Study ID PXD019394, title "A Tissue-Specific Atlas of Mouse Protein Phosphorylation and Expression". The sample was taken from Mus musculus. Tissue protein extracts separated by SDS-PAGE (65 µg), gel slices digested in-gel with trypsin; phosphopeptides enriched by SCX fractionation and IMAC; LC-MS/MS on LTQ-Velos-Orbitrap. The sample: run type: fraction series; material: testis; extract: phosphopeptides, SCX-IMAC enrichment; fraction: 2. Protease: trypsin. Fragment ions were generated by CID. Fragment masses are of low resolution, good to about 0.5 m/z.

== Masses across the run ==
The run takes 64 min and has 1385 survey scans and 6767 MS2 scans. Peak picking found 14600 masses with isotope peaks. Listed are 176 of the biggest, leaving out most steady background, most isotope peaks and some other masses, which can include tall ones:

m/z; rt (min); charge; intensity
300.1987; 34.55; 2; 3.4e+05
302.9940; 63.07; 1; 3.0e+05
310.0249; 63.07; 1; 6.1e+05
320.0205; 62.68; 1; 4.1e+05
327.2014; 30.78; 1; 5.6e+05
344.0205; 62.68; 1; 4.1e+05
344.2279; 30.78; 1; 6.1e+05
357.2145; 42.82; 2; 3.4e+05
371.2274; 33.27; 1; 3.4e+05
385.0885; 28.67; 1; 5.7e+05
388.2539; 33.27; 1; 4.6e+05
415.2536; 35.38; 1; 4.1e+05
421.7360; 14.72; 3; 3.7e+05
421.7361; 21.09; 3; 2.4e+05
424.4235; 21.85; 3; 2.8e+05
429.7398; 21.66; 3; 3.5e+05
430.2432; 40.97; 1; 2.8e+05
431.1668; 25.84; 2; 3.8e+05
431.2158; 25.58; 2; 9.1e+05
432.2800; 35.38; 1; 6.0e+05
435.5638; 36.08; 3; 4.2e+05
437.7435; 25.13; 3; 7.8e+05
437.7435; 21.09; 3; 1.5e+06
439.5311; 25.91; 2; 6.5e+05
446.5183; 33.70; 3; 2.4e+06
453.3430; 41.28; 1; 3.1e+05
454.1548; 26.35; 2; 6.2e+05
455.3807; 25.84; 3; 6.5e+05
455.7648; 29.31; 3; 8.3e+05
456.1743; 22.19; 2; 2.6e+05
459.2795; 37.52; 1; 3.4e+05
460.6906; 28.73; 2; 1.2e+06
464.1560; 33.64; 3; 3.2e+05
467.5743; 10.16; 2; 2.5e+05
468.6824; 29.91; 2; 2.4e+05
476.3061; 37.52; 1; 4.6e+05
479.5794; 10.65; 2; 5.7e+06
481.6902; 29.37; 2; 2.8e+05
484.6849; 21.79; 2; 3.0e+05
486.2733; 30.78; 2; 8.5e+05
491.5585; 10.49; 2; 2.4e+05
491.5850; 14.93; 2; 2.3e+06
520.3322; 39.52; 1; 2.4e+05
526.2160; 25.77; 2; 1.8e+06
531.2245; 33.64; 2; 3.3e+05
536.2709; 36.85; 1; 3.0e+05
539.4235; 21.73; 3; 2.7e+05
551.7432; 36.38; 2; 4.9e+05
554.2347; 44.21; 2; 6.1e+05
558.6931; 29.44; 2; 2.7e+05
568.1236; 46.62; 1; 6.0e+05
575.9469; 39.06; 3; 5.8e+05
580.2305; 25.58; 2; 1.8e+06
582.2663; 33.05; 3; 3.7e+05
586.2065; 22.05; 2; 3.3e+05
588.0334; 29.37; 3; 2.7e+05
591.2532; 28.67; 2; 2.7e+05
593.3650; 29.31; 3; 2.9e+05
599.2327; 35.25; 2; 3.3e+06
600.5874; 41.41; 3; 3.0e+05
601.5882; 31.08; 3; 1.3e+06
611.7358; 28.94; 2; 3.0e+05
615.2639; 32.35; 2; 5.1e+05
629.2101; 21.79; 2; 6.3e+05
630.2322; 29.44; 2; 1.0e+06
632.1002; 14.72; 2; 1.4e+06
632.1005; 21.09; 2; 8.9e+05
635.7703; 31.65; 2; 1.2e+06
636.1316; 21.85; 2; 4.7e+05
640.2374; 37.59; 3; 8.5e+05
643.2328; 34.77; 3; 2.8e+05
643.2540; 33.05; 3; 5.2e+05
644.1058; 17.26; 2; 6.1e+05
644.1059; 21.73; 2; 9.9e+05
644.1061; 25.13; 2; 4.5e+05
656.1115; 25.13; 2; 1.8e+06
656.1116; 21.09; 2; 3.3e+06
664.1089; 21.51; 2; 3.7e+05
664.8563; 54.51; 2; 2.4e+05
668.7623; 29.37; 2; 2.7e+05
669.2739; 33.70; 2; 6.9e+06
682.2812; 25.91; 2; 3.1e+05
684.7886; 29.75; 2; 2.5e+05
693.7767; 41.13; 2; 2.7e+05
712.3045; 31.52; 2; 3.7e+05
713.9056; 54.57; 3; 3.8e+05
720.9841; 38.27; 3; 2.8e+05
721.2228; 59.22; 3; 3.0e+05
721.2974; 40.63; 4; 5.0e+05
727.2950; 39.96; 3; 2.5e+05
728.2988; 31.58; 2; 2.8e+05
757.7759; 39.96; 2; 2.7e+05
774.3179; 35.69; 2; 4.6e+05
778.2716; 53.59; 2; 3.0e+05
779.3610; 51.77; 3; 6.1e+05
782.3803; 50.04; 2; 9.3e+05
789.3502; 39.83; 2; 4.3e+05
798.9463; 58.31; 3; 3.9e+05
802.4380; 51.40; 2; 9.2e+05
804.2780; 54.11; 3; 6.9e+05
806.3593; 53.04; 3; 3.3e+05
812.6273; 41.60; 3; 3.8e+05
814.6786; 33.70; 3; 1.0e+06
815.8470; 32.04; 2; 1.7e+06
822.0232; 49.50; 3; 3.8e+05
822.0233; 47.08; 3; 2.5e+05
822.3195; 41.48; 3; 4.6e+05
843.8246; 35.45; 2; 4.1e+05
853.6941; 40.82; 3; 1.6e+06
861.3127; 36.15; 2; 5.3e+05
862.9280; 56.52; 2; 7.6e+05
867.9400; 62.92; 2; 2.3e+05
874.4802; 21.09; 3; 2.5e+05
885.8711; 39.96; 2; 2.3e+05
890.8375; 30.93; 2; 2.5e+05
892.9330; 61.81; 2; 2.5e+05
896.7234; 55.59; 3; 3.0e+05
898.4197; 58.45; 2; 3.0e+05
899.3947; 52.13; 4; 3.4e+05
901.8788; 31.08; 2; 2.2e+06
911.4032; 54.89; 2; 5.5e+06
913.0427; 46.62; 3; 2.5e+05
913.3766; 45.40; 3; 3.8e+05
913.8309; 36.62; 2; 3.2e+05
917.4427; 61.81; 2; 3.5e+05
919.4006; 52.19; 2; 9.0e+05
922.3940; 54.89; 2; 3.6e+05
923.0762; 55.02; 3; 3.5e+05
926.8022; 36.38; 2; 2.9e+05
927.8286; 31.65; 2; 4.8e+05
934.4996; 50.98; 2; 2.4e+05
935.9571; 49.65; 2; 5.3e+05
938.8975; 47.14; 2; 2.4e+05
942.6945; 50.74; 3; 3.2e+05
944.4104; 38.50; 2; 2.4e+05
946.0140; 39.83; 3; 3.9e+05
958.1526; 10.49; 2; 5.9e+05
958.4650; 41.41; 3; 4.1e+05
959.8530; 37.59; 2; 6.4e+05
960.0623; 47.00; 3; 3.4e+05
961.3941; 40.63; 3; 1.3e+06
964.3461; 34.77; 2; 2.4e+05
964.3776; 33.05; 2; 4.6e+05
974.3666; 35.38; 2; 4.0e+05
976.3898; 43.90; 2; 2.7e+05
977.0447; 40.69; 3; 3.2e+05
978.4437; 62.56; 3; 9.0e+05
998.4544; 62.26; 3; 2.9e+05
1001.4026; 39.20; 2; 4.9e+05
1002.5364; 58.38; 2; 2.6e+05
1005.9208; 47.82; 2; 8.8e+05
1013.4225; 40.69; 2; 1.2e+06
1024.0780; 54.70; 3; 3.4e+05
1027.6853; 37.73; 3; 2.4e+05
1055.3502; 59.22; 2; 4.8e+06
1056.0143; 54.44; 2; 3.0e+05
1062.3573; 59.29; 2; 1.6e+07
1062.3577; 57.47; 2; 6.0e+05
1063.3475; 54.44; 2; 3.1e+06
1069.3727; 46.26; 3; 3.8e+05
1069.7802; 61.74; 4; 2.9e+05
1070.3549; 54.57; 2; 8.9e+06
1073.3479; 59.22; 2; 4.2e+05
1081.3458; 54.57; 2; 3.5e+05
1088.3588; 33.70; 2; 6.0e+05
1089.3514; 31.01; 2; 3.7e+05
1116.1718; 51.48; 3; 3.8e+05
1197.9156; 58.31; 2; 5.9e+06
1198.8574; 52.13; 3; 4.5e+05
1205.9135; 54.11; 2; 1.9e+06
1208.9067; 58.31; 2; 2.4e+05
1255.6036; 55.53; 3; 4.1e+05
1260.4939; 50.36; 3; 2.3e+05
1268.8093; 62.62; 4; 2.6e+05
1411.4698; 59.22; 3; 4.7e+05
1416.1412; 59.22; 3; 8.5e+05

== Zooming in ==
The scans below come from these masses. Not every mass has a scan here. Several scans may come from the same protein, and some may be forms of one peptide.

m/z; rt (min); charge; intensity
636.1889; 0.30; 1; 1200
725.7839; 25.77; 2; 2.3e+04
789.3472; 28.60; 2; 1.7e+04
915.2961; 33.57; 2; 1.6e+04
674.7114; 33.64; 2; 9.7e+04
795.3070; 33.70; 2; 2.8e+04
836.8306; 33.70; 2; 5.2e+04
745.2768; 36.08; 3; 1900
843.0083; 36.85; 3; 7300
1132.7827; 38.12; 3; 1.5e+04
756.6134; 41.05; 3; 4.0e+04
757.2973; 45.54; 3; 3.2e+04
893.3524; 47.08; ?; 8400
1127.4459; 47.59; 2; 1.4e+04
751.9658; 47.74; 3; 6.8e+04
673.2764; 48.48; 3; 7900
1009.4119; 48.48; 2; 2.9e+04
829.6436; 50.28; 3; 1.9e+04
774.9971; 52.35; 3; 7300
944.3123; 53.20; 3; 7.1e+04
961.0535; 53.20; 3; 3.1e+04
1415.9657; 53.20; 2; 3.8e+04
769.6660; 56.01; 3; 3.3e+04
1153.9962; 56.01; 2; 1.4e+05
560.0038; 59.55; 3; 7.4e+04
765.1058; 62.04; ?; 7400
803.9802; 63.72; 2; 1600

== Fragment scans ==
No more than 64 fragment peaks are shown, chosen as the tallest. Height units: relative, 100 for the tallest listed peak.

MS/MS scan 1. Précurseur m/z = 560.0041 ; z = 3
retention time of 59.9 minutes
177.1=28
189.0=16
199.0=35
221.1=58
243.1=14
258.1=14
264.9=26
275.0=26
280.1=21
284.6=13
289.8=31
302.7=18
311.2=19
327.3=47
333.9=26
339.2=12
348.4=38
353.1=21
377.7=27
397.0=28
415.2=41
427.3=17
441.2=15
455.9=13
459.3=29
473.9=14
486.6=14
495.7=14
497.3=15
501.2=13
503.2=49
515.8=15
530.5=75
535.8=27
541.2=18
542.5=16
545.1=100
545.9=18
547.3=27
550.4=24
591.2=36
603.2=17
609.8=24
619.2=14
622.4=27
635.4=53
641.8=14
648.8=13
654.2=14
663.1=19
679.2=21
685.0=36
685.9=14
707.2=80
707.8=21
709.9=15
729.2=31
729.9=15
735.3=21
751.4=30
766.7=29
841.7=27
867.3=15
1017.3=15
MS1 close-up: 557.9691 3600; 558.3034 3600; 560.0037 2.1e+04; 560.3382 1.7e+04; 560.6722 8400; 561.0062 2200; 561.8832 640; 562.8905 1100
Hits: none found

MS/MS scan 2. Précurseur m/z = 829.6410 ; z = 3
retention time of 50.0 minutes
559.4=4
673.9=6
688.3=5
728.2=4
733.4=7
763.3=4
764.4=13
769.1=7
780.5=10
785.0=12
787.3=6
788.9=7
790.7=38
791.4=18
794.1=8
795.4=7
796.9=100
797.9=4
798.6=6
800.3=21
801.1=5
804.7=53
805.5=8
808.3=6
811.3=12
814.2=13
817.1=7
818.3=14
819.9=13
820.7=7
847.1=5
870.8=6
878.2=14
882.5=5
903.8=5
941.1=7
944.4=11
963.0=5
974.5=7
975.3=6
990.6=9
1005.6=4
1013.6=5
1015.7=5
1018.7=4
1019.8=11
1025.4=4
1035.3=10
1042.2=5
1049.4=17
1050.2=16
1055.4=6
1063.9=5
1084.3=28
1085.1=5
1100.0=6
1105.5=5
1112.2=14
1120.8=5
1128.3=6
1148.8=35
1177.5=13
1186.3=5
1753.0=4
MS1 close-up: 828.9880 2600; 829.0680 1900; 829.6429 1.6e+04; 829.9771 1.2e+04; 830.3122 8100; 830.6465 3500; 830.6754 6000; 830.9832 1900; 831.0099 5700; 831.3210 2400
Hits: {"FVEWLKNAEEES[Phospho]ES[Phospho]EAEEGD": "99%"}
Protein: eIF5-mimic protein 2 (Bzw1, Q9CQC6)
Peak identities:
- b9^2+, 559.4
- b11^2+, 688.3
- b13-H3PO4^2+, 787.3
- precursor-H3PO4^3+, 796.9
- b14-H3PO4^2+, 870.8
- b16^2+, 1019.8
- b17-H3PO4^2+, 1035.3
- b17^2+, 1084.3
- b18-H3PO4^2+, 1100.0
- y9, 1112.2
- y18^2+, 1120.8
- b19-H3PO4^2+, 1128.3
- b18^2+, 1148.8
- b19^2+, 1177.5

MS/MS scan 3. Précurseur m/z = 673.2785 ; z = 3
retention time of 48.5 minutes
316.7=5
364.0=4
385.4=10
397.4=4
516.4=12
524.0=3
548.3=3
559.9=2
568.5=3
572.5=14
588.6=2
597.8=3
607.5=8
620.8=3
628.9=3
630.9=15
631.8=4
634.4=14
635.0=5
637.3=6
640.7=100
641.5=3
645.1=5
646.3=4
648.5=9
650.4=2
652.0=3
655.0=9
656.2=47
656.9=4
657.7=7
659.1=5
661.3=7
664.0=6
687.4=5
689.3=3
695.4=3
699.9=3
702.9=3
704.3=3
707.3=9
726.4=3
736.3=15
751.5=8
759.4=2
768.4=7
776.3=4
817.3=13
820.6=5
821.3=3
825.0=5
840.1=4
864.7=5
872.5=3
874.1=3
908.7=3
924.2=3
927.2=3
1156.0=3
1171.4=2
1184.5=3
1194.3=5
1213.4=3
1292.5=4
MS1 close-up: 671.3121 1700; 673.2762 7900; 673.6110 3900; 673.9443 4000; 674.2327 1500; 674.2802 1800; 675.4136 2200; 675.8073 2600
Hits: {"SSDSGLC[Carbamidomethyl]S[Phospho]PPGS[Phospho]PLMLPR": "99%"}
Protein: Mitogen-activated protein kinase kinase kinase 21 (Map3k21, Q8VDG6)
Peak identities:
- y3, 385.4
- y4, 516.4
- b12-H3PO4^2+, 597.8
- y11-H3PO4^2+, 607.5
- precursor-H3PO4^3+, 640.7
- y11^2+, 656.2
- y12-H3PO4^2+, 687.4
- b7-H2O, 689.3
- b13^2+, 695.4
- b14-H3PO4^2+, 702.9
- b7, 707.3
- y6, 726.4
- y12^2+, 736.3
- b15-H3PO4^2+, 768.4
- b8-H3PO4, 776.3
- b15^2+, 817.3
- b16-H3PO4^2+, 825.0
- b12, 1292.5

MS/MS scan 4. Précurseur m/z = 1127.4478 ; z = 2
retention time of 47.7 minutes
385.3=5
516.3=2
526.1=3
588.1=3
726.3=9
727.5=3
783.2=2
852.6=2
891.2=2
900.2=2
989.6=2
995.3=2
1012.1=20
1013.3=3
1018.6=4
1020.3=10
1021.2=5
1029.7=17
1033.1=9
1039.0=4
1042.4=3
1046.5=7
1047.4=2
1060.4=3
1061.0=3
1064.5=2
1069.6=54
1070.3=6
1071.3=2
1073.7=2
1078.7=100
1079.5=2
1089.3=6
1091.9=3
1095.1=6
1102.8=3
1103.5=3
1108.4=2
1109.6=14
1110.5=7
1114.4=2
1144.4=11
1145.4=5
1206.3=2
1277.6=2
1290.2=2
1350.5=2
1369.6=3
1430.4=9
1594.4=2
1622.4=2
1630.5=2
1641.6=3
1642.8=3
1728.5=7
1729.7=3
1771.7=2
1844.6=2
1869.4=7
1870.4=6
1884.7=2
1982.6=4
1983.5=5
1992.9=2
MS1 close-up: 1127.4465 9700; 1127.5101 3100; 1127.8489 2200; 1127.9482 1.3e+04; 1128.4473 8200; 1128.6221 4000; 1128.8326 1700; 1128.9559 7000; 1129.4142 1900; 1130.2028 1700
Relative to scan 3, the neutral mass is about 236.07 Da heavier. The peaks in common include that scan's y3, y4 and y6.
Hits: {"RS[Phospho]SDSGLC[Carbamidomethyl]S[Phospho]PPGS[Phospho]PLMLPR": "55%", "RSS[Phospho]DSGLC[Carbamidomethyl]S[Phospho]PPGS[Phospho]PLMLPR": "35%"}
The peaks do not settle the modification site.
Protein: Mitogen-activated protein kinase kinase kinase 21 (Map3k21, Q8VDG6)
Peak identities under the best match:
- y3, 385.3
- y4, 516.3
- b4, 526.1
- y6, 726.3
- y6 iso1, 727.5
- b7, 783.2
- b9-H3PO4, 1012.1
- b9-H3PO4 iso1, 1013.3
- y10-H3PO4, 1046.5
- precursor-H3PO4^2+, 1078.7
- y10, 1144.4
- y10 iso1, 1145.4
- b11-H3PO4, 1206.3
- b13-H3PO4, 1430.4
- y14, 1641.6
- y14 iso1, 1642.8
- y15, 1728.5
- b16-H3PO4, 1771.7
- b16, 1869.4
- b16 iso1, 1870.4
- b17-H3PO4, 1884.7
- b17, 1982.6
- b17 iso1, 1983.5

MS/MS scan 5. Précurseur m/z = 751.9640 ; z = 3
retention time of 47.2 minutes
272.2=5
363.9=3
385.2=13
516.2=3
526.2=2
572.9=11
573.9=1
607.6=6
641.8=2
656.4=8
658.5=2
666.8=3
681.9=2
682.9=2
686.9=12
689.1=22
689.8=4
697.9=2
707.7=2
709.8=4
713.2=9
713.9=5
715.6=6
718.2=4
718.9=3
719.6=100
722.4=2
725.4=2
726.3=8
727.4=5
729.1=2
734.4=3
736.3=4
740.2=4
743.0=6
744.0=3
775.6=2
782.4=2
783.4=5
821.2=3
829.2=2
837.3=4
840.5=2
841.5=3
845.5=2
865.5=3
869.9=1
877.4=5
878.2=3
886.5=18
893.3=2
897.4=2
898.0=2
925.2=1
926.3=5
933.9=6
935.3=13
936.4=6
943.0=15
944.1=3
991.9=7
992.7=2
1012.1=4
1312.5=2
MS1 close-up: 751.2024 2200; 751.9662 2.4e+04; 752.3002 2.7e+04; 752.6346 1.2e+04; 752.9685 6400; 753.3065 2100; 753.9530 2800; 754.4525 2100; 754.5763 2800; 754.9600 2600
Hits: {"RS[Phospho]SDSGLC[Carbamidomethyl]S[Phospho]PPGS[Phospho]PLMLPR": "45%", "RSS[Phospho]DSGLC[Carbamidomethyl]S[Phospho]PPGS[Phospho]PLMLPR": "40%", "RSSDS[Phospho]GLC[Carbamidomethyl]S[Phospho]PPGS[Phospho]PLMLPR": "10%"}
The peaks do not settle the modification site.
Protein: Mitogen-activated protein kinase kinase kinase 21 (Map3k21, Q8VDG6)
Peak identities under the best match:
- y2, 272.2
- y6^2+, 363.9
- y3, 385.2
- y4, 516.2
- b4, 526.2
- y10^2+, 572.9
- y11^2+, 656.4
- b13-H3PO4^2+, 715.6
- precursor-H3PO4^3+, 719.6
- y6, 726.3
- y12^2+, 736.3
- b7, 783.4
- b16-H3PO4^2+, 886.5
- b16^2+, 935.3
- b17-H3PO4^2+, 943.0

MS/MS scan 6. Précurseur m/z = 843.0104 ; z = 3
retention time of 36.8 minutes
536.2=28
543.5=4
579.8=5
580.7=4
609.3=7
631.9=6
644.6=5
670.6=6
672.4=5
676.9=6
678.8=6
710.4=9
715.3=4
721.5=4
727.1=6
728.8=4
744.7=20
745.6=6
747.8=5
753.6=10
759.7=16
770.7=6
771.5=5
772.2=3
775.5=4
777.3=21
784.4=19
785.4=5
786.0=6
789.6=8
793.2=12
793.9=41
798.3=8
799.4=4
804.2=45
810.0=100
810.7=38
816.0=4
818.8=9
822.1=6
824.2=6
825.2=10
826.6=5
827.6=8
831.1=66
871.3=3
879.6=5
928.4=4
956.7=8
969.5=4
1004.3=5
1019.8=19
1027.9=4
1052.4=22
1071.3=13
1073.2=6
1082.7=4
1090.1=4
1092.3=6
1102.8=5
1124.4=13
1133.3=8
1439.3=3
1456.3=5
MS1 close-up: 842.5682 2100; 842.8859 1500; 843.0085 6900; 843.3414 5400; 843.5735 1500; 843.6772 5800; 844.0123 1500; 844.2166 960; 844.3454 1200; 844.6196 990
Hits: {"YSPTS[Phospho]PKYS[Phospho]PTSPTYS[Phospho]PTTPK": "35%", "YS[Phospho]PTS[Phospho]PKYSPTSPTYS[Phospho]PTTPK": "35%", "YS[Phospho]PT[Phospho]SPKYSPTSPTYS[Phospho]PTTPK": "10%", "YSPT[Phospho]SPKYS[Phospho]PTSPTYS[Phospho]PTTPK": "10%"}
The peaks do not settle the modification site.
Protein: DNA-directed RNA polymerase II subunit RPB1 (Polr2a, P08775)
Peak identities under the best match:
- y9^2+, 536.2
- y5, 543.5
- y10^2+, 579.8
- y12^2+, 678.8
- y6, 710.4
- y19^3+, 759.7
- y7-H3PO4, 775.5
- b13^2+, 777.3
- precursor-H3PO4^3+, 810.0
- b14-H2O^2+, 818.8
- b8, 1004.3
- y9, 1071.3
- y19-H3PO4^2+, 1090.1

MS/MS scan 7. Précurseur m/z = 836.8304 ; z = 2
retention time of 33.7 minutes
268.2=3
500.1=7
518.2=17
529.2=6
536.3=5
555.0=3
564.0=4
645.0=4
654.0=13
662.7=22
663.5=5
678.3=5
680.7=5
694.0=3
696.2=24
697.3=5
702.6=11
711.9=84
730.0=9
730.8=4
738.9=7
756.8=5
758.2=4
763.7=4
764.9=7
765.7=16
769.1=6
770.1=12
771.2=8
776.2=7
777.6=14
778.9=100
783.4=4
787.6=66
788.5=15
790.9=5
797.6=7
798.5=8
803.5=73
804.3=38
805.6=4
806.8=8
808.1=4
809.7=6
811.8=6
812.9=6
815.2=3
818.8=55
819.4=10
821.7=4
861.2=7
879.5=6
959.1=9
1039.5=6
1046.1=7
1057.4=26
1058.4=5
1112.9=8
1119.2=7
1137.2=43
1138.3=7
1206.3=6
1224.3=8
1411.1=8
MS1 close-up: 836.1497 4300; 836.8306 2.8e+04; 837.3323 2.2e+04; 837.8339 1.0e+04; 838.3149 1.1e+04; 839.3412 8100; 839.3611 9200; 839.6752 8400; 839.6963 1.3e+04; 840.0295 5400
Hits: {"YSPTSPTYS[Phospho]PTS[Phospho]PK": "45%", "YSPTSPT[Phospho]YS[Phospho]PTSPK": "20%", "YSPTS[Phospho]PTYS[Phospho]PTSPK": "5%", "YSPTSPTYS[Phospho]PT[Phospho]SPK": "5%", "something unlisted": "25%"}
The peaks do not settle the modification site.
Protein: DNA-directed RNA polymerase II subunit RPB1 (Polr2a, P08775), if the peptide is right
Peak identities under the best match:
- b5-H2O, 518.2
- b5, 536.3
- y10-H3PO4^2+, 564.0
- y6-H3PO4, 678.3
- y12^2+, 711.9
- y6-H2O, 758.2
- y6, 776.2
- precursor-H3PO4^2+, 787.6
- b8-H2O, 879.5
- y9-H3PO4, 1039.5
- y9, 1137.2
- y9 iso1, 1138.3
- y10-H2O, 1206.3
- y10, 1224.3

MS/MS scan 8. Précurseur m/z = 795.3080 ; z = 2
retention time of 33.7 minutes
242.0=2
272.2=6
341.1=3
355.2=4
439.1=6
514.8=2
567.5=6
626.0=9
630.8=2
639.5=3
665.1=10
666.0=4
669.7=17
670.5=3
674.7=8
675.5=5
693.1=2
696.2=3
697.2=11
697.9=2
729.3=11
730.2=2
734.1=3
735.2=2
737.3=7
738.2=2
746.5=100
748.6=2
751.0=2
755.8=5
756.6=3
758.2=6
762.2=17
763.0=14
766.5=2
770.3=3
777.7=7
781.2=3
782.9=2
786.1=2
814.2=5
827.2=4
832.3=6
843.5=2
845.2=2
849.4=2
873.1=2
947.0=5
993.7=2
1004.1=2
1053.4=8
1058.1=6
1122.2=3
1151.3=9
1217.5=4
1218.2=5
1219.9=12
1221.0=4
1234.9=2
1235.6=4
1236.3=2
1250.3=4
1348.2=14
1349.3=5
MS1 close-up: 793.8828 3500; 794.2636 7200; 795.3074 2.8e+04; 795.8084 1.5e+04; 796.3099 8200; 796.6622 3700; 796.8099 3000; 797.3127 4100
Hits: {"IQLC[Carbamidomethyl]QDS[Phospho]PES[Phospho]PR": "99%"}
Protein: BTB/POZ domain-containing protein 18 (Btbd18, A0A0A6YY25)
Peak identities:
- b2, 242.0
- y2, 272.2
- y3-H3PO4, 341.1
- b3, 355.2
- y3, 439.1
- b5-NH3 or y10-H3PO4^2+, 626.0
- y5, 665.1
- y5 iso1, 666.0
- y10^2+, 674.7
- y6-H3PO4, 734.1
- precursor-H3PO4^2+, 746.5
- b6, 758.2
- y6-H2O, 814.2
- b7-H3PO4, 827.2
- y6, 832.3
- y7-H3PO4, 849.4
- y7, 947.0
- b9-H3PO4, 1053.4
- y8-NH3, 1058.1
- b9, 1151.3
- y9-NH3, 1218.2
- y10-H3PO4, 1250.3
- y10, 1348.2
- y10 iso1, 1349.3

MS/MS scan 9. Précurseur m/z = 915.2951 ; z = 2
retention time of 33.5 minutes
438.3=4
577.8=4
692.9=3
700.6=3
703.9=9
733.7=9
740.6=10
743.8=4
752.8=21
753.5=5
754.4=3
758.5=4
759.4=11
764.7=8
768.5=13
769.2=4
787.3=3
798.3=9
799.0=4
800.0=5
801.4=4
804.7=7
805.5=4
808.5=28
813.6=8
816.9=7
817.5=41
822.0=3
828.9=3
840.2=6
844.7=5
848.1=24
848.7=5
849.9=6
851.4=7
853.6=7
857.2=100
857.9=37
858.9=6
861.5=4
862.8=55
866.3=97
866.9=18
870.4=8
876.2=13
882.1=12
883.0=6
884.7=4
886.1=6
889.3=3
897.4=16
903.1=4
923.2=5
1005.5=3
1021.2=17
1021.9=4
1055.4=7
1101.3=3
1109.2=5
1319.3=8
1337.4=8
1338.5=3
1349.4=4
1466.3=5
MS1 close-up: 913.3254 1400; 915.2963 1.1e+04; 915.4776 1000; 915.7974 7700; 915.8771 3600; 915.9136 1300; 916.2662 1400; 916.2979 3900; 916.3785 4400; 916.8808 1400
Hits: {"ASS[Phospho]RRS[Phospho]SFS[Phospho]MEEES": "15%", "ASS[Phospho]RRS[Phospho]S[Phospho]FSMEEES": "15%", "ASS[Phospho]RRSS[Phospho]FS[Phospho]MEEES": "15%", "ASSRRS[Phospho]S[Phospho]FS[Phospho]MEEES": "15%", "something unlisted": "40%"}
The peaks do not settle the modification site.
Protein: Transcription factor E3 (Tfe3, Q64092), if the peptide is right
Peak identities under the best match:
- y11-H3PO4^2+, 703.9
- b11^2+, 733.7
- y11^2+, 752.8
- b12^2+, 798.3
- b13-H3PO4^2+, 813.6
- y7-H3PO4, 840.2
- b13^2+, 862.8
- precursor-H3PO4^2+, 866.3
- b8-H2O, 1021.2
- b10-H2O, 1319.3
- b10, 1337.4
- b10 iso1, 1338.5
- b11, 1466.3

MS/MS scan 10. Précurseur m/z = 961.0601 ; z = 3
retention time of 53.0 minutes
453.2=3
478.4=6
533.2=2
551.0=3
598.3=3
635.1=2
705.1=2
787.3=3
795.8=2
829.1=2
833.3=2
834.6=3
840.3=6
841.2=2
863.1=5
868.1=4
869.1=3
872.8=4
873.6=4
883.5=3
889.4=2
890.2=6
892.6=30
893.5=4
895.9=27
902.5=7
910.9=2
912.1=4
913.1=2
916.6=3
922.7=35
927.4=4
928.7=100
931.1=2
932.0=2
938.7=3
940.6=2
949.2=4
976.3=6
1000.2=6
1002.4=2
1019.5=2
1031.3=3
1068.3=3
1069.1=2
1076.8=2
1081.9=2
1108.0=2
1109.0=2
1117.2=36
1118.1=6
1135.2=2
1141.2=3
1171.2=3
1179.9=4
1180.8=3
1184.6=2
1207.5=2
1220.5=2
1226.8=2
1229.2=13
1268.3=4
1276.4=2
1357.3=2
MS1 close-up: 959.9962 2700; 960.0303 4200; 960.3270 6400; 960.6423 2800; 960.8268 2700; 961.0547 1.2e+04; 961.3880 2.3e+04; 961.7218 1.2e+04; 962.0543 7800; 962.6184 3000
Hits: {"S[Phospho]PC[Carbamidomethyl]GS[Phospho]PGQS[Phospho]PPTGYSILSPAHFSGPR": "85%", "something unlisted": "15%"}
Protein: Hdc homolog, cell cycle regulator (Heca, Q3V1N5)
Peak identities:
- b5-H3PO4, 551.0
- y8, 868.1
- y8 iso1, 869.1
- y17^2+, 892.6
- precursor-H3PO4^3+, 928.7
- b8, 931.1
- y21^2+, 1117.2
- y23-H3PO4^2+, 1179.9
- b22-H3PO4^2+, 1184.6
- y23^2+, 1229.2
- y25^2+, 1357.3

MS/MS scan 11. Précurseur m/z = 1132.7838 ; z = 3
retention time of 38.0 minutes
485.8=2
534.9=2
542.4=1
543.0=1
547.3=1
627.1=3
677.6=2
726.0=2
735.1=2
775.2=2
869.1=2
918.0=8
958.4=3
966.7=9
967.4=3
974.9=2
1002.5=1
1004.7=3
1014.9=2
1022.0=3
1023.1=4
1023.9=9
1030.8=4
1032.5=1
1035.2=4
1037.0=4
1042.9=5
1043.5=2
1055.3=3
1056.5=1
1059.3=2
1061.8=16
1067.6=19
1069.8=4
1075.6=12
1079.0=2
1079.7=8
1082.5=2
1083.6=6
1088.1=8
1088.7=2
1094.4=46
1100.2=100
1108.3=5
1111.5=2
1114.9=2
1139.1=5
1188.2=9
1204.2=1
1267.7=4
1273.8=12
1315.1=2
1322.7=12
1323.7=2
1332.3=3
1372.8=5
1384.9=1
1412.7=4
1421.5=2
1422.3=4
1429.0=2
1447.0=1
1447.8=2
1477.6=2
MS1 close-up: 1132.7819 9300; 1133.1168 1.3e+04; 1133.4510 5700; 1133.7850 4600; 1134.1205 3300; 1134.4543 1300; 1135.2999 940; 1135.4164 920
Hits: {"GDGGST[Phospho]PTPGDSLQNPDTAS[Phospho]EALS[Phospho]EPESQRR": "25%", "GDGGS[Phospho]TPTPGDSLQNPDTAS[Phospho]EALS[Phospho]EPESQRR": "20%", "GDGGST[Phospho]PTPGDSLQNPDTAS[Phospho]EALSEPES[Phospho]QRR": "15%", "GDGGS[Phospho]TPTPGDSLQNPDTAS[Phospho]EALSEPES[Phospho]QRR": "10%", "something unlisted": "30%"}
The peaks do not settle the modification site.
Protein: Mitoguardin 2 (Miga2, Q8BK03), if the peptide is right
Peak identities under the best match:
- y8-H3PO4^2+, 485.8
- y8^2+, 534.9
- y16-H3PO4^2+, 918.0
- y16^2+, 966.7
- y17-H3PO4^2+, 974.9
- y17^2+ or b21-H3PO4^2+, 1023.9
- y29^3+, 1075.6
- y18-H2O^2+, 1079.0
- y9-H3PO4, 1083.6
- y18^2+, 1088.1
- precursor-H3PO4^3+, 1100.2
- y20-H3PO4^2+, 1139.1
- y20^2+, 1188.2
- y23-H3PO4^2+ or y22^2+, 1273.8
- y23^2+, 1322.7
- y25-H3PO4^2+, 1372.8
- y25-H2O^2+, 1412.7

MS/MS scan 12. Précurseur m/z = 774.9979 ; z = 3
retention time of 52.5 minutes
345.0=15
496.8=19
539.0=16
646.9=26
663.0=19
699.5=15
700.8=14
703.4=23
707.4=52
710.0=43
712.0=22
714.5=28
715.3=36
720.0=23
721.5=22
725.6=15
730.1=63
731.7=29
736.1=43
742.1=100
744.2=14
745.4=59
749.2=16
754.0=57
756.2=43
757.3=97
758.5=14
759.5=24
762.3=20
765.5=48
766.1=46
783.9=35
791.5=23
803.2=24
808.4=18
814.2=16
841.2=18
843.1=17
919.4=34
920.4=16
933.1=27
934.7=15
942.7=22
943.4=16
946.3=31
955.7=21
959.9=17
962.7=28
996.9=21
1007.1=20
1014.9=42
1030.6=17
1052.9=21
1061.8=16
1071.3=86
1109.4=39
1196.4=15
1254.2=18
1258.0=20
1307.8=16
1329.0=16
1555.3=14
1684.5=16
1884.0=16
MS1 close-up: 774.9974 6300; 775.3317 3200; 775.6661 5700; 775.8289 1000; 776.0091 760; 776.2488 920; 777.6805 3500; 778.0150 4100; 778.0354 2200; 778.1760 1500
Hits: {"AC[Carbamidomethyl]LLPETVNM[Oxidation]EEYPYDAEY": "60%", "something unlisted": "40%"}
Protein: Aldose reductase-related protein 2 (Akr1b8, P45377), if the peptide is right
Peak identities:
- b3, 345.0
- y6, 757.3
- b13^2+, 783.9
- b17^2+, 1007.1
- b18^2+, 1071.3

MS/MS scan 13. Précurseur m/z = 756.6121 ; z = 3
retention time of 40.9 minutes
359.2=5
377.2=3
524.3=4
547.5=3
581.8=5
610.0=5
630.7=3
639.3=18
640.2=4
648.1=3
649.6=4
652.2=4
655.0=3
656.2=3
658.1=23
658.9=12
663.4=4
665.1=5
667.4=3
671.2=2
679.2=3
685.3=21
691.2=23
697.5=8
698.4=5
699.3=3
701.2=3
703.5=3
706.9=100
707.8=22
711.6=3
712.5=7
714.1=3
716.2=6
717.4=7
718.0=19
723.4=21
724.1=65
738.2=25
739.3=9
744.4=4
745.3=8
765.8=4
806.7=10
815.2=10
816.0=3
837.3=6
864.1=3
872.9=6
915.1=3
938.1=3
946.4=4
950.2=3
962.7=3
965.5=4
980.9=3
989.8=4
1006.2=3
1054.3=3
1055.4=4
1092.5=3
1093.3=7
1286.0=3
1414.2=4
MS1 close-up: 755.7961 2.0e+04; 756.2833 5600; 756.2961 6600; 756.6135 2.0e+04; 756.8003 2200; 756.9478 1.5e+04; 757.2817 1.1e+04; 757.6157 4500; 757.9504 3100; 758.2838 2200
Hits: {"QTRS[Phospho]S[Phospho]GS[Phospho]ETEQVVDFSDR": "20%", "QTRS[Phospho]S[Phospho]GSET[Phospho]EQVVDFSDR": "15%", "QT[Phospho]RS[Phospho]SGS[Phospho]ETEQVVDFSDR": "10%", "QT[Phospho]RSS[Phospho]GS[Phospho]ETEQVVDFSDR": "10%", "something unlisted": "45%"}
The peaks do not settle the modification site.
Protein: Histone acetyltransferase KAT7 (Kat7, Q5SVQ0), if the peptide is right
Peak identities under the best match:
- y3, 377.2
- y4, 524.3
- y5, 639.3
- y5 iso1, 640.2
- b10^2+, 652.2
- b11-H3PO4^2+, 667.4
- b6-H3PO4, 679.2
- b11-H2O^2+, 706.9
- b11^2+, 716.2
- precursor-H3PO4^3+, 724.1
- y6, 738.2
- y6 iso1, 739.3
- b13-NH3^2+ or b13-H2O^2+, 806.7
- b13^2+, 815.2
- y7, 837.3
- b14^2+, 872.9
- b15^2+, 946.4
- y8, 965.5
- b16^2+, 989.8

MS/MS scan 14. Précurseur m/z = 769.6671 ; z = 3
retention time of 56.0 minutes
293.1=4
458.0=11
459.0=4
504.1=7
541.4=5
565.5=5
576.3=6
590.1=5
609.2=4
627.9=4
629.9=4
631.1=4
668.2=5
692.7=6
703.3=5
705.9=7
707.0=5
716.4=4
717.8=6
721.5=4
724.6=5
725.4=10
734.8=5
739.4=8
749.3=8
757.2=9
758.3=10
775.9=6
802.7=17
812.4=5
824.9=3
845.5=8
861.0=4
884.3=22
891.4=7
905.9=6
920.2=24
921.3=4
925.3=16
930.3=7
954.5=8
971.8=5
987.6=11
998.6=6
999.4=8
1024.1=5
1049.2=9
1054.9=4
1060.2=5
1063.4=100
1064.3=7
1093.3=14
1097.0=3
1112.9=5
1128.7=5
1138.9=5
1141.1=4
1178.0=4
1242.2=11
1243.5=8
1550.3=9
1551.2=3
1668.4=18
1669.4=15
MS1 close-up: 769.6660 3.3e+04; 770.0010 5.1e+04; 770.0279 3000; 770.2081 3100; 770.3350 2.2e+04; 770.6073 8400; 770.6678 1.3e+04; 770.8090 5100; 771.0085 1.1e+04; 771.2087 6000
Hits: {"AC[Carbamidomethyl]LLPETVNMEEYPYDAEY": "90%"}
Protein: Aldose reductase-related protein 2 (Akr1b8, P45377)
Peak identities:
- b4, 458.0
- b4 iso1, 459.0
- b11^2+, 629.9
- y6, 757.2
- b13^2+, 775.9
- b8, 884.3
- b15^2+, 905.9
- y7, 920.2
- y7 iso1, 921.3
- y8, 1049.2
- b18^2+, 1063.4
- b13, 1550.3
- b13 iso1, 1551.2

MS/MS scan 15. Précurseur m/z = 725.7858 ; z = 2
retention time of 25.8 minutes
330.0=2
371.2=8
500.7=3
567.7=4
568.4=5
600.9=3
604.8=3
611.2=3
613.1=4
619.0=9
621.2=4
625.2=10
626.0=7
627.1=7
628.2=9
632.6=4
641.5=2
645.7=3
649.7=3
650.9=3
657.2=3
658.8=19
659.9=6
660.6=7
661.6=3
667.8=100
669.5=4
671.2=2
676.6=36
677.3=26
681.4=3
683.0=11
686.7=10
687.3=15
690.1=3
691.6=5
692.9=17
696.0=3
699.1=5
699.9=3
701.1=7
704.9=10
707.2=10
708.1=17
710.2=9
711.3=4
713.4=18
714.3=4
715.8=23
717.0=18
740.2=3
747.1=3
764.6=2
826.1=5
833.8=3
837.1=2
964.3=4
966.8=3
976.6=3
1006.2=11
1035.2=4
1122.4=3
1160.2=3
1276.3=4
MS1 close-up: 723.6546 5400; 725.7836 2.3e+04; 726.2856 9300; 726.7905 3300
Hits: {"LSQSS[Phospho]QDSS[Phospho]PVR": "50%", "LSQS[Phospho]SQDSS[Phospho]PVR": "25%", "LSQSS[Phospho]QDS[Phospho]SPVR": "10%", "LSQS[Phospho]SQDS[Phospho]SPVR": "5%"}
The peaks do not settle the modification site.
Protein: Histone acetyltransferase KAT7 (Kat7, Q5SVQ0)
Peak identities under the best match:
- y3, 371.2
- y5, 625.2
- precursor-H3PO4^2+, 676.6
- y6, 740.2
- y9, 1122.4

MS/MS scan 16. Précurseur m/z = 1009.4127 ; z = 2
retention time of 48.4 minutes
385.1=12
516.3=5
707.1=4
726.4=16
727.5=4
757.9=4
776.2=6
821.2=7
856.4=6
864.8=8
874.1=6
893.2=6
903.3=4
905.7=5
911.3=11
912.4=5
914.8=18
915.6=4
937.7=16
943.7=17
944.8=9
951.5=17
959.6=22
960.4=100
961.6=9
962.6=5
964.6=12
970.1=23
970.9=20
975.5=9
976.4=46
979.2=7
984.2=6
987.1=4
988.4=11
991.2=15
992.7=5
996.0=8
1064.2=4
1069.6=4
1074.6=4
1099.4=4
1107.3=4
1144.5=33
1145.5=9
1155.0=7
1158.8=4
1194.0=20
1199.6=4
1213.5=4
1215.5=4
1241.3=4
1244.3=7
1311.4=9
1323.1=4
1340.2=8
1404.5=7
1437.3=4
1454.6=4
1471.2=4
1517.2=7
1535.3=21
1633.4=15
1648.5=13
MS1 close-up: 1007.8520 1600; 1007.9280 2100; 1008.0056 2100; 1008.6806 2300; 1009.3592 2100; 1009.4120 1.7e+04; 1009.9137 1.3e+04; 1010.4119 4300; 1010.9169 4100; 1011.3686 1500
The same neutral mass as scan 3, in a different charge state and at about the same time. Shared peaks include that scan's b7, y3, y4 and y6.
Hits: {"SSDSGLC[Carbamidomethyl]S[Phospho]PPGS[Phospho]PLMLPR": "98%"}
Protein: Mitogen-activated protein kinase kinase kinase 21 (Map3k21, Q8VDG6)
Peak identities:
- y3, 385.1
- y4, 516.3
- b7, 707.1
- y6, 726.4
- y6 iso1, 727.5
- b8-H3PO4, 776.2
- y14^2+, 821.2
- y15^2+, 864.8
- b8, 874.1
- y7, 893.2
- precursor-H3PO4^2+, 960.4
- b11-H2O, 1107.3
- y10, 1144.5
- y10 iso1, 1145.5
- y11-H3PO4, 1213.5
- y11, 1311.4
- b14-H3PO4, 1404.5
- b15-H3PO4, 1535.3
- b15, 1633.4
- b16-H3PO4, 1648.5

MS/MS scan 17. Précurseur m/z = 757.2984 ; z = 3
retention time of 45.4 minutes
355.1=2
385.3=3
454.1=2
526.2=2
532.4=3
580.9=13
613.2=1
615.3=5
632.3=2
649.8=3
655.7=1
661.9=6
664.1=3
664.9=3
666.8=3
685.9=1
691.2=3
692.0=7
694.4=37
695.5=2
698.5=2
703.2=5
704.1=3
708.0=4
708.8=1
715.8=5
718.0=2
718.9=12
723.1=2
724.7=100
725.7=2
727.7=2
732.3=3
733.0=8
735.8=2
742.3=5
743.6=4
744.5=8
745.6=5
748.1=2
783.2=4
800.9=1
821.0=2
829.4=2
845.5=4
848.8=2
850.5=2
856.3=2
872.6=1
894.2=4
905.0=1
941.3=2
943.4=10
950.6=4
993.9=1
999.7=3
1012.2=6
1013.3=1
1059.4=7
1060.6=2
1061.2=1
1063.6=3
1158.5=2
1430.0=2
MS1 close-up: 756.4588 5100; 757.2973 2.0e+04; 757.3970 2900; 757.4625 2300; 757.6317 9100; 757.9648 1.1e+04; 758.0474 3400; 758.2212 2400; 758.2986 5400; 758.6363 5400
Hits: {"RS[Phospho]SDSGLC[Carbamidomethyl]S[Phospho]PPGS[Phospho]PLM[Oxidation]LPR": "50%", "RSS[Phospho]DSGLC[Carbamidomethyl]S[Phospho]PPGS[Phospho]PLM[Oxidation]LPR": "40%", "RSSDS[Phospho]GLC[Carbamidomethyl]S[Phospho]PPGS[Phospho]PLM[Oxidation]LPR": "5%"}
The peaks do not settle the modification site.
Protein: Mitogen-activated protein kinase kinase kinase 21 (Map3k21, Q8VDG6)
Peak identities under the best match:
- y3, 385.3
- y10^2+, 580.9
- y11-H3PO4^2+, 615.3
- b13-H3PO4^2+, 715.8
- precursor-H3PO4^3+, 724.7
- y6, 742.3
- y12^2+, 744.5
- b7, 783.2
- b8-H3PO4, 845.5
- b16-H3PO4^2+, 894.2
- b8 or b16^2+, 943.4
- b9-H3PO4, 1012.2
- b9-H3PO4 iso1, 1013.3
- y9, 1063.6

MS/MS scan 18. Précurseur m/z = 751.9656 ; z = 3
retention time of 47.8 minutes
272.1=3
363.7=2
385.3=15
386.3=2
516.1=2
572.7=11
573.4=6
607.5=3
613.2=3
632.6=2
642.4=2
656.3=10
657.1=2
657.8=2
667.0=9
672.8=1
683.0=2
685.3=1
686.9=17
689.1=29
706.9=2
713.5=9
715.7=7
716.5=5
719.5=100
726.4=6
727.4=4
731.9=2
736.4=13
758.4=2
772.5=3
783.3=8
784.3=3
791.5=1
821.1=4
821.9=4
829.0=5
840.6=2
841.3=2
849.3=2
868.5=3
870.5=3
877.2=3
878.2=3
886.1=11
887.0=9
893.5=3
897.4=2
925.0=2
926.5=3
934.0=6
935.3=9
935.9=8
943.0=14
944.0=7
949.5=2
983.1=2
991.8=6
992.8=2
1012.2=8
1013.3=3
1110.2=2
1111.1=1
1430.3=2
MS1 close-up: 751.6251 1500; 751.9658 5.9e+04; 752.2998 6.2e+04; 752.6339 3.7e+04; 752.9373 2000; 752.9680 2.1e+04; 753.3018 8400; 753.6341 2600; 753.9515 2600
Hits: {"RSS[Phospho]DSGLC[Carbamidomethyl]S[Phospho]PPGS[Phospho]PLMLPR": "40%", "RS[Phospho]SDSGLC[Carbamidomethyl]S[Phospho]PPGS[Phospho]PLMLPR": "35%", "RSSDS[Phospho]GLC[Carbamidomethyl]S[Phospho]PPGS[Phospho]PLMLPR": "25%"}
The peaks do not settle the modification site.
Protein: Mitogen-activated protein kinase kinase kinase 21 (Map3k21, Q8VDG6)
Peak identities under the best match:
- y2, 272.1
- y6^2+, 363.7
- y3, 385.3
- y3 iso1, 386.3
- y4, 516.1
- y10^2+, 572.7
- y11-H3PO4^2+, 607.5
- b5, 613.2
- b12-H3PO4^2+, 632.6
- y11^2+, 656.3
- b7-H3PO4, 685.3
- b13-H3PO4^2+, 715.7
- precursor-H3PO4^3+, 719.5
- y6, 726.4
- y12^2+, 736.4
- y14-H3PO4^2+, 772.5
- b7, 783.3
- b7 iso1, 784.3
- b16-H3PO4^2+, 886.1
- y7, 893.5
- b16^2+, 935.3
- b17-H3PO4^2+, 943.0
- y9-H3PO4, 949.5

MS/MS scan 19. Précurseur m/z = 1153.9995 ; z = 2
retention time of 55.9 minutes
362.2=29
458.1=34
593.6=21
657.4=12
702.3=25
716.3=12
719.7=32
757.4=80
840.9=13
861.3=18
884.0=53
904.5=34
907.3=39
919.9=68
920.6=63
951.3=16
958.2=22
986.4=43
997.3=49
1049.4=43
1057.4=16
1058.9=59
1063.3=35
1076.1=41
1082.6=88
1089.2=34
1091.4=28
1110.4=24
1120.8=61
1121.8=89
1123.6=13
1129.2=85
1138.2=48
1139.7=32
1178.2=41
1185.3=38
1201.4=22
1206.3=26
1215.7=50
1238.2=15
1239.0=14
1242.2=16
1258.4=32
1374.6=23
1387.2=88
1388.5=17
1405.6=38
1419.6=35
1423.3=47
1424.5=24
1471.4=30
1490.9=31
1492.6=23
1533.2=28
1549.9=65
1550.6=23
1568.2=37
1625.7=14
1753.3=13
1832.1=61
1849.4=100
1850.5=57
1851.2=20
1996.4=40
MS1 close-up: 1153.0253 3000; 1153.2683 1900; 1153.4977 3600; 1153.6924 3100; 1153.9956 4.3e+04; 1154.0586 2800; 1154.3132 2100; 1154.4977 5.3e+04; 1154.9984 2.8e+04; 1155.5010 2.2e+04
The same neutral mass as scan 14, at another charge and at about the same time. The peaks in common include that scan's b4, b8, b13, y7 and y8.
Hits: {"AC[Carbamidomethyl]LLPETVNMEEYPYDAEY": "90%"}
Protein: Aldose reductase-related protein 2 (Akr1b8, P45377)
Peak identities:
- b4, 458.1
- b8, 884.0
- y7, 919.9
- y8, 1049.4
- b10, 1129.2
- y9, 1178.2
- b11, 1258.4
- b12, 1387.2
- y11, 1423.3
- b13-NH3, 1533.2
- b13, 1550.6
- y15, 1849.4
- y15 iso1, 1850.5
- b17, 1996.4

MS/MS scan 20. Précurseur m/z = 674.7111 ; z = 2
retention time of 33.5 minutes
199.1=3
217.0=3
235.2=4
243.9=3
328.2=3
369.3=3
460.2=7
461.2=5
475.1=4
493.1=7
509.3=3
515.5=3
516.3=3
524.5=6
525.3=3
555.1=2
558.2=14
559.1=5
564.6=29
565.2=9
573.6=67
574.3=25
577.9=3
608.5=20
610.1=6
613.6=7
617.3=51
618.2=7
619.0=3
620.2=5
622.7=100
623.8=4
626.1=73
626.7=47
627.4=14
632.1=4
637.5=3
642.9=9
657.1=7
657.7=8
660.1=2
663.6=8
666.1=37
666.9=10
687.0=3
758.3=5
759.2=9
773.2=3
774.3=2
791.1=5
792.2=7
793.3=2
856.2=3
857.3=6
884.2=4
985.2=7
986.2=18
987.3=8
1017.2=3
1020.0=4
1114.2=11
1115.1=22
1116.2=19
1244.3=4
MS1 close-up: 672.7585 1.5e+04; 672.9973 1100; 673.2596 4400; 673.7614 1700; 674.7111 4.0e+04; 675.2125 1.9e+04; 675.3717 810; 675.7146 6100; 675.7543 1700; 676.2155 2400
Hits: {"RS[Phospho]SFS[Phospho]MEEES": "55%", "RSS[Phospho]FS[Phospho]MEEES": "45%"}
The peaks do not settle the modification site.
Protein: Transcription factor E3 (Tfe3, Q64092)
Peak identities under the best match:
- y2-H2O, 217.0
- y2, 235.2
- b4-H3PO4, 460.2
- y4-H2O, 475.1
- y4, 493.1
- b4, 558.2
- b4 iso1, 559.1
- b9-H3PO4^2+, 573.6
- precursor-H3PO4^2+, 626.1
- b5-H3PO4, 627.4
- precursor-H2O^2+, 666.1
- b6-H3PO4, 758.3
- y6-H2O, 773.2
- y6, 791.1
- b6, 856.2
- b7, 985.2
- b8, 1114.2

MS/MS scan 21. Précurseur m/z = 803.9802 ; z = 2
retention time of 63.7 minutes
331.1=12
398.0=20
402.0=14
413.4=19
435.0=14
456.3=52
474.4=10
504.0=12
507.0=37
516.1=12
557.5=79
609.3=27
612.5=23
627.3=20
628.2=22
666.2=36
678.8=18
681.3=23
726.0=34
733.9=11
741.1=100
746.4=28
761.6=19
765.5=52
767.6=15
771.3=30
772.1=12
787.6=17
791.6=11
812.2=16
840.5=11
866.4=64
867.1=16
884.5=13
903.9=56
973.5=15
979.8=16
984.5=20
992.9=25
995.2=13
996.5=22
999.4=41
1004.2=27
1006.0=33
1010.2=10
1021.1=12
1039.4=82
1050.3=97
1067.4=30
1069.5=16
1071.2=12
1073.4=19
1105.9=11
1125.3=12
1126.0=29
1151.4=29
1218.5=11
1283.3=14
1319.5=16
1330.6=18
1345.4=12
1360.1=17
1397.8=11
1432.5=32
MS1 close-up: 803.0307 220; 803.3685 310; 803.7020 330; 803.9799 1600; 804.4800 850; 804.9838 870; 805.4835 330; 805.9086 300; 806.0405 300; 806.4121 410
Hits: {"[Carbamyl]-LLGATELPIVTPALR": "90%"}
Protein: Importin subunit alpha-1 (Kpna2, P52293)
Peak identities:
- b4, 398.0
- y4, 456.3
- b6, 628.2
- y14^2+, 726.0
- b7, 741.1
- y8, 866.4
- b10, 1050.3
- b11, 1151.4
- b13, 1319.5
- b14, 1432.5

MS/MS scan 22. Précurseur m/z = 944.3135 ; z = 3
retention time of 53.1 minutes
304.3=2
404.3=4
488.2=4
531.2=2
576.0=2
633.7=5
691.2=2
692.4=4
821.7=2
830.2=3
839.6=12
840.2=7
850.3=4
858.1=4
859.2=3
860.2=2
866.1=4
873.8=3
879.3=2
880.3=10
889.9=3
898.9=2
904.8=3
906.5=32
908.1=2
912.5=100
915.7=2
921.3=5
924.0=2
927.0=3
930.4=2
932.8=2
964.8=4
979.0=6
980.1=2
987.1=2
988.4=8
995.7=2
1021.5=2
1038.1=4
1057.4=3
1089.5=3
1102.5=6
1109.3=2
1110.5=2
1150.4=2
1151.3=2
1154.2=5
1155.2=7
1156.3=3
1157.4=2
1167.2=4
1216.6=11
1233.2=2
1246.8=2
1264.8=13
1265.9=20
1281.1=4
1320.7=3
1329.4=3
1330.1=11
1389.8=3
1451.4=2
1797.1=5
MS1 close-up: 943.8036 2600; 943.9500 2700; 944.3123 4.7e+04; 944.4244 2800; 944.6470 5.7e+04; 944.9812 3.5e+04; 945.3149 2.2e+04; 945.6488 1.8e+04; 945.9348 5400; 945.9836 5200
Hits: {"YFGFDDLS[Phospho]ES[Phospho]EDDDDDDC[Carbamidomethyl]QVER": "90%"}
Protein: Wings apart-like protein homolog (Wapl, Q65Z40)
Peak identities:
- y4, 531.2
- y10^2+, 633.7
- y13^2+, 839.6
- b7-H2O, 840.2
- b7, 858.1
- b7 iso1, 859.2
- b15-H3PO4^2+, 906.5
- y7, 921.3
- b9, 1154.2
- b20^2+, 1264.8

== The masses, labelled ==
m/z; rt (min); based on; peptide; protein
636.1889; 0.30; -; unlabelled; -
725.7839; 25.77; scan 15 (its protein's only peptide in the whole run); LSQSS[Phospho]QDSS[Phospho]PVR (site uncertain); Kat7 (rests on one peptide)
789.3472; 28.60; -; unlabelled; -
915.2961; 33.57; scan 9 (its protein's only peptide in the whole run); ASS[Phospho]RRS[Phospho]SFS[Phospho]MEEES (only a guess); Tfe3, if the peptide is right (rests on one peptide)
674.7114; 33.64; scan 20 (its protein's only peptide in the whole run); RS[Phospho]SFS[Phospho]MEEES (site uncertain); Tfe3 (rests on one peptide)
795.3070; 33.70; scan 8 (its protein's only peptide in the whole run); IQLC[Carbamidomethyl]QDS[Phospho]PES[Phospho]PR; Btbd18 (rests on one peptide)
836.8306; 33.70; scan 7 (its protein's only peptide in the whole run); YSPTSPTYS[Phospho]PTS[Phospho]PK (only a guess); Polr2a, if the peptide is right (rests on one peptide)
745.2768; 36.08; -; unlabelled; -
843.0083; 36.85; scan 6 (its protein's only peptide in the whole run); YSPTS[Phospho]PKYS[Phospho]PTSPTYS[Phospho]PTTPK (site uncertain); Polr2a (rests on one peptide)
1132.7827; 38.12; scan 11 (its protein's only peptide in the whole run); GDGGST[Phospho]PTPGDSLQNPDTAS[Phospho]EALS[Phospho]EPESQRR (only a guess); Miga2, if the peptide is right (rests on one peptide)
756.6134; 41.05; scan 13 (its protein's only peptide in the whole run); QTRS[Phospho]S[Phospho]GS[Phospho]ETEQVVDFSDR (only a guess); Kat7, if the peptide is right (rests on one peptide)
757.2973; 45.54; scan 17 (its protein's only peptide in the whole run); RS[Phospho]SDSGLC[Carbamidomethyl]S[Phospho]PPGS[Phospho]PLM[Oxidation]LPR (site uncertain); Map3k21 (rests on one peptide)
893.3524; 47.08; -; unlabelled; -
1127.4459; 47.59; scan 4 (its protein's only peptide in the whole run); RS[Phospho]SDSGLC[Carbamidomethyl]S[Phospho]PPGS[Phospho]PLMLPR (site uncertain); Map3k21 (rests on one peptide)
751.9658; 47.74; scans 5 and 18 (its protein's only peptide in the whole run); RS[Phospho]SDSGLC[Carbamidomethyl]S[Phospho]PPGS[Phospho]PLMLPR (site uncertain); Map3k21 (rests on one peptide)
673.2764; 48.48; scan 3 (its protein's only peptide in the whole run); SSDSGLC[Carbamidomethyl]S[Phospho]PPGS[Phospho]PLMLPR; Map3k21 (rests on one peptide)
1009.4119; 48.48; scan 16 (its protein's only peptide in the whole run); SSDSGLC[Carbamidomethyl]S[Phospho]PPGS[Phospho]PLMLPR; Map3k21 (rests on one peptide)
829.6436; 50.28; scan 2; FVEWLKNAEEES[Phospho]ES[Phospho]EAEEGD; Bzw1
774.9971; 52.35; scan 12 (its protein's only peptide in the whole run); AC[Carbamidomethyl]LLPETVNM[Oxidation]EEYPYDAEY (uncertain); Akr1b8, if the peptide is right (rests on one peptide)
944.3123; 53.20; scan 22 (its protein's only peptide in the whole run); YFGFDDLS[Phospho]ES[Phospho]EDDDDDDC[Carbamidomethyl]QVER; Wapl (rests on one peptide)
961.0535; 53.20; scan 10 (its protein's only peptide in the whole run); S[Phospho]PC[Carbamidomethyl]GS[Phospho]PGQS[Phospho]PPTGYSILSPAHFSGPR; Heca (rests on one peptide)
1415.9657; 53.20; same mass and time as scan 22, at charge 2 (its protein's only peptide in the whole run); YFGFDDLS[Phospho]ES[Phospho]EDDDDDDC[Carbamidomethyl]QVER; Wapl (rests on one peptide)
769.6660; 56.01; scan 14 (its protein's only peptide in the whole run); AC[Carbamidomethyl]LLPETVNMEEYPYDAEY; Akr1b8 (rests on one peptide)
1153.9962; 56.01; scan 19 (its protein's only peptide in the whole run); AC[Carbamidomethyl]LLPETVNMEEYPYDAEY; Akr1b8 (rests on one peptide)
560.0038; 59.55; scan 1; probably a PEG-type polymer or detergent, one of a series 44.026 Da apart in neutral mass; -
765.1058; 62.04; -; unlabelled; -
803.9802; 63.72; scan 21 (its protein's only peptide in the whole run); [Carbamyl]-LLGATELPIVTPALR; Kpna2 (rests on one peptide)

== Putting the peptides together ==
- Scans 3, 4, 5, 16, 17 and 18: 2 peptides of Mitogen-activated protein kinase kinase kinase 21 (Map3k21, Q8VDG6). These scans cover residues 519-537 of its 1002 residues.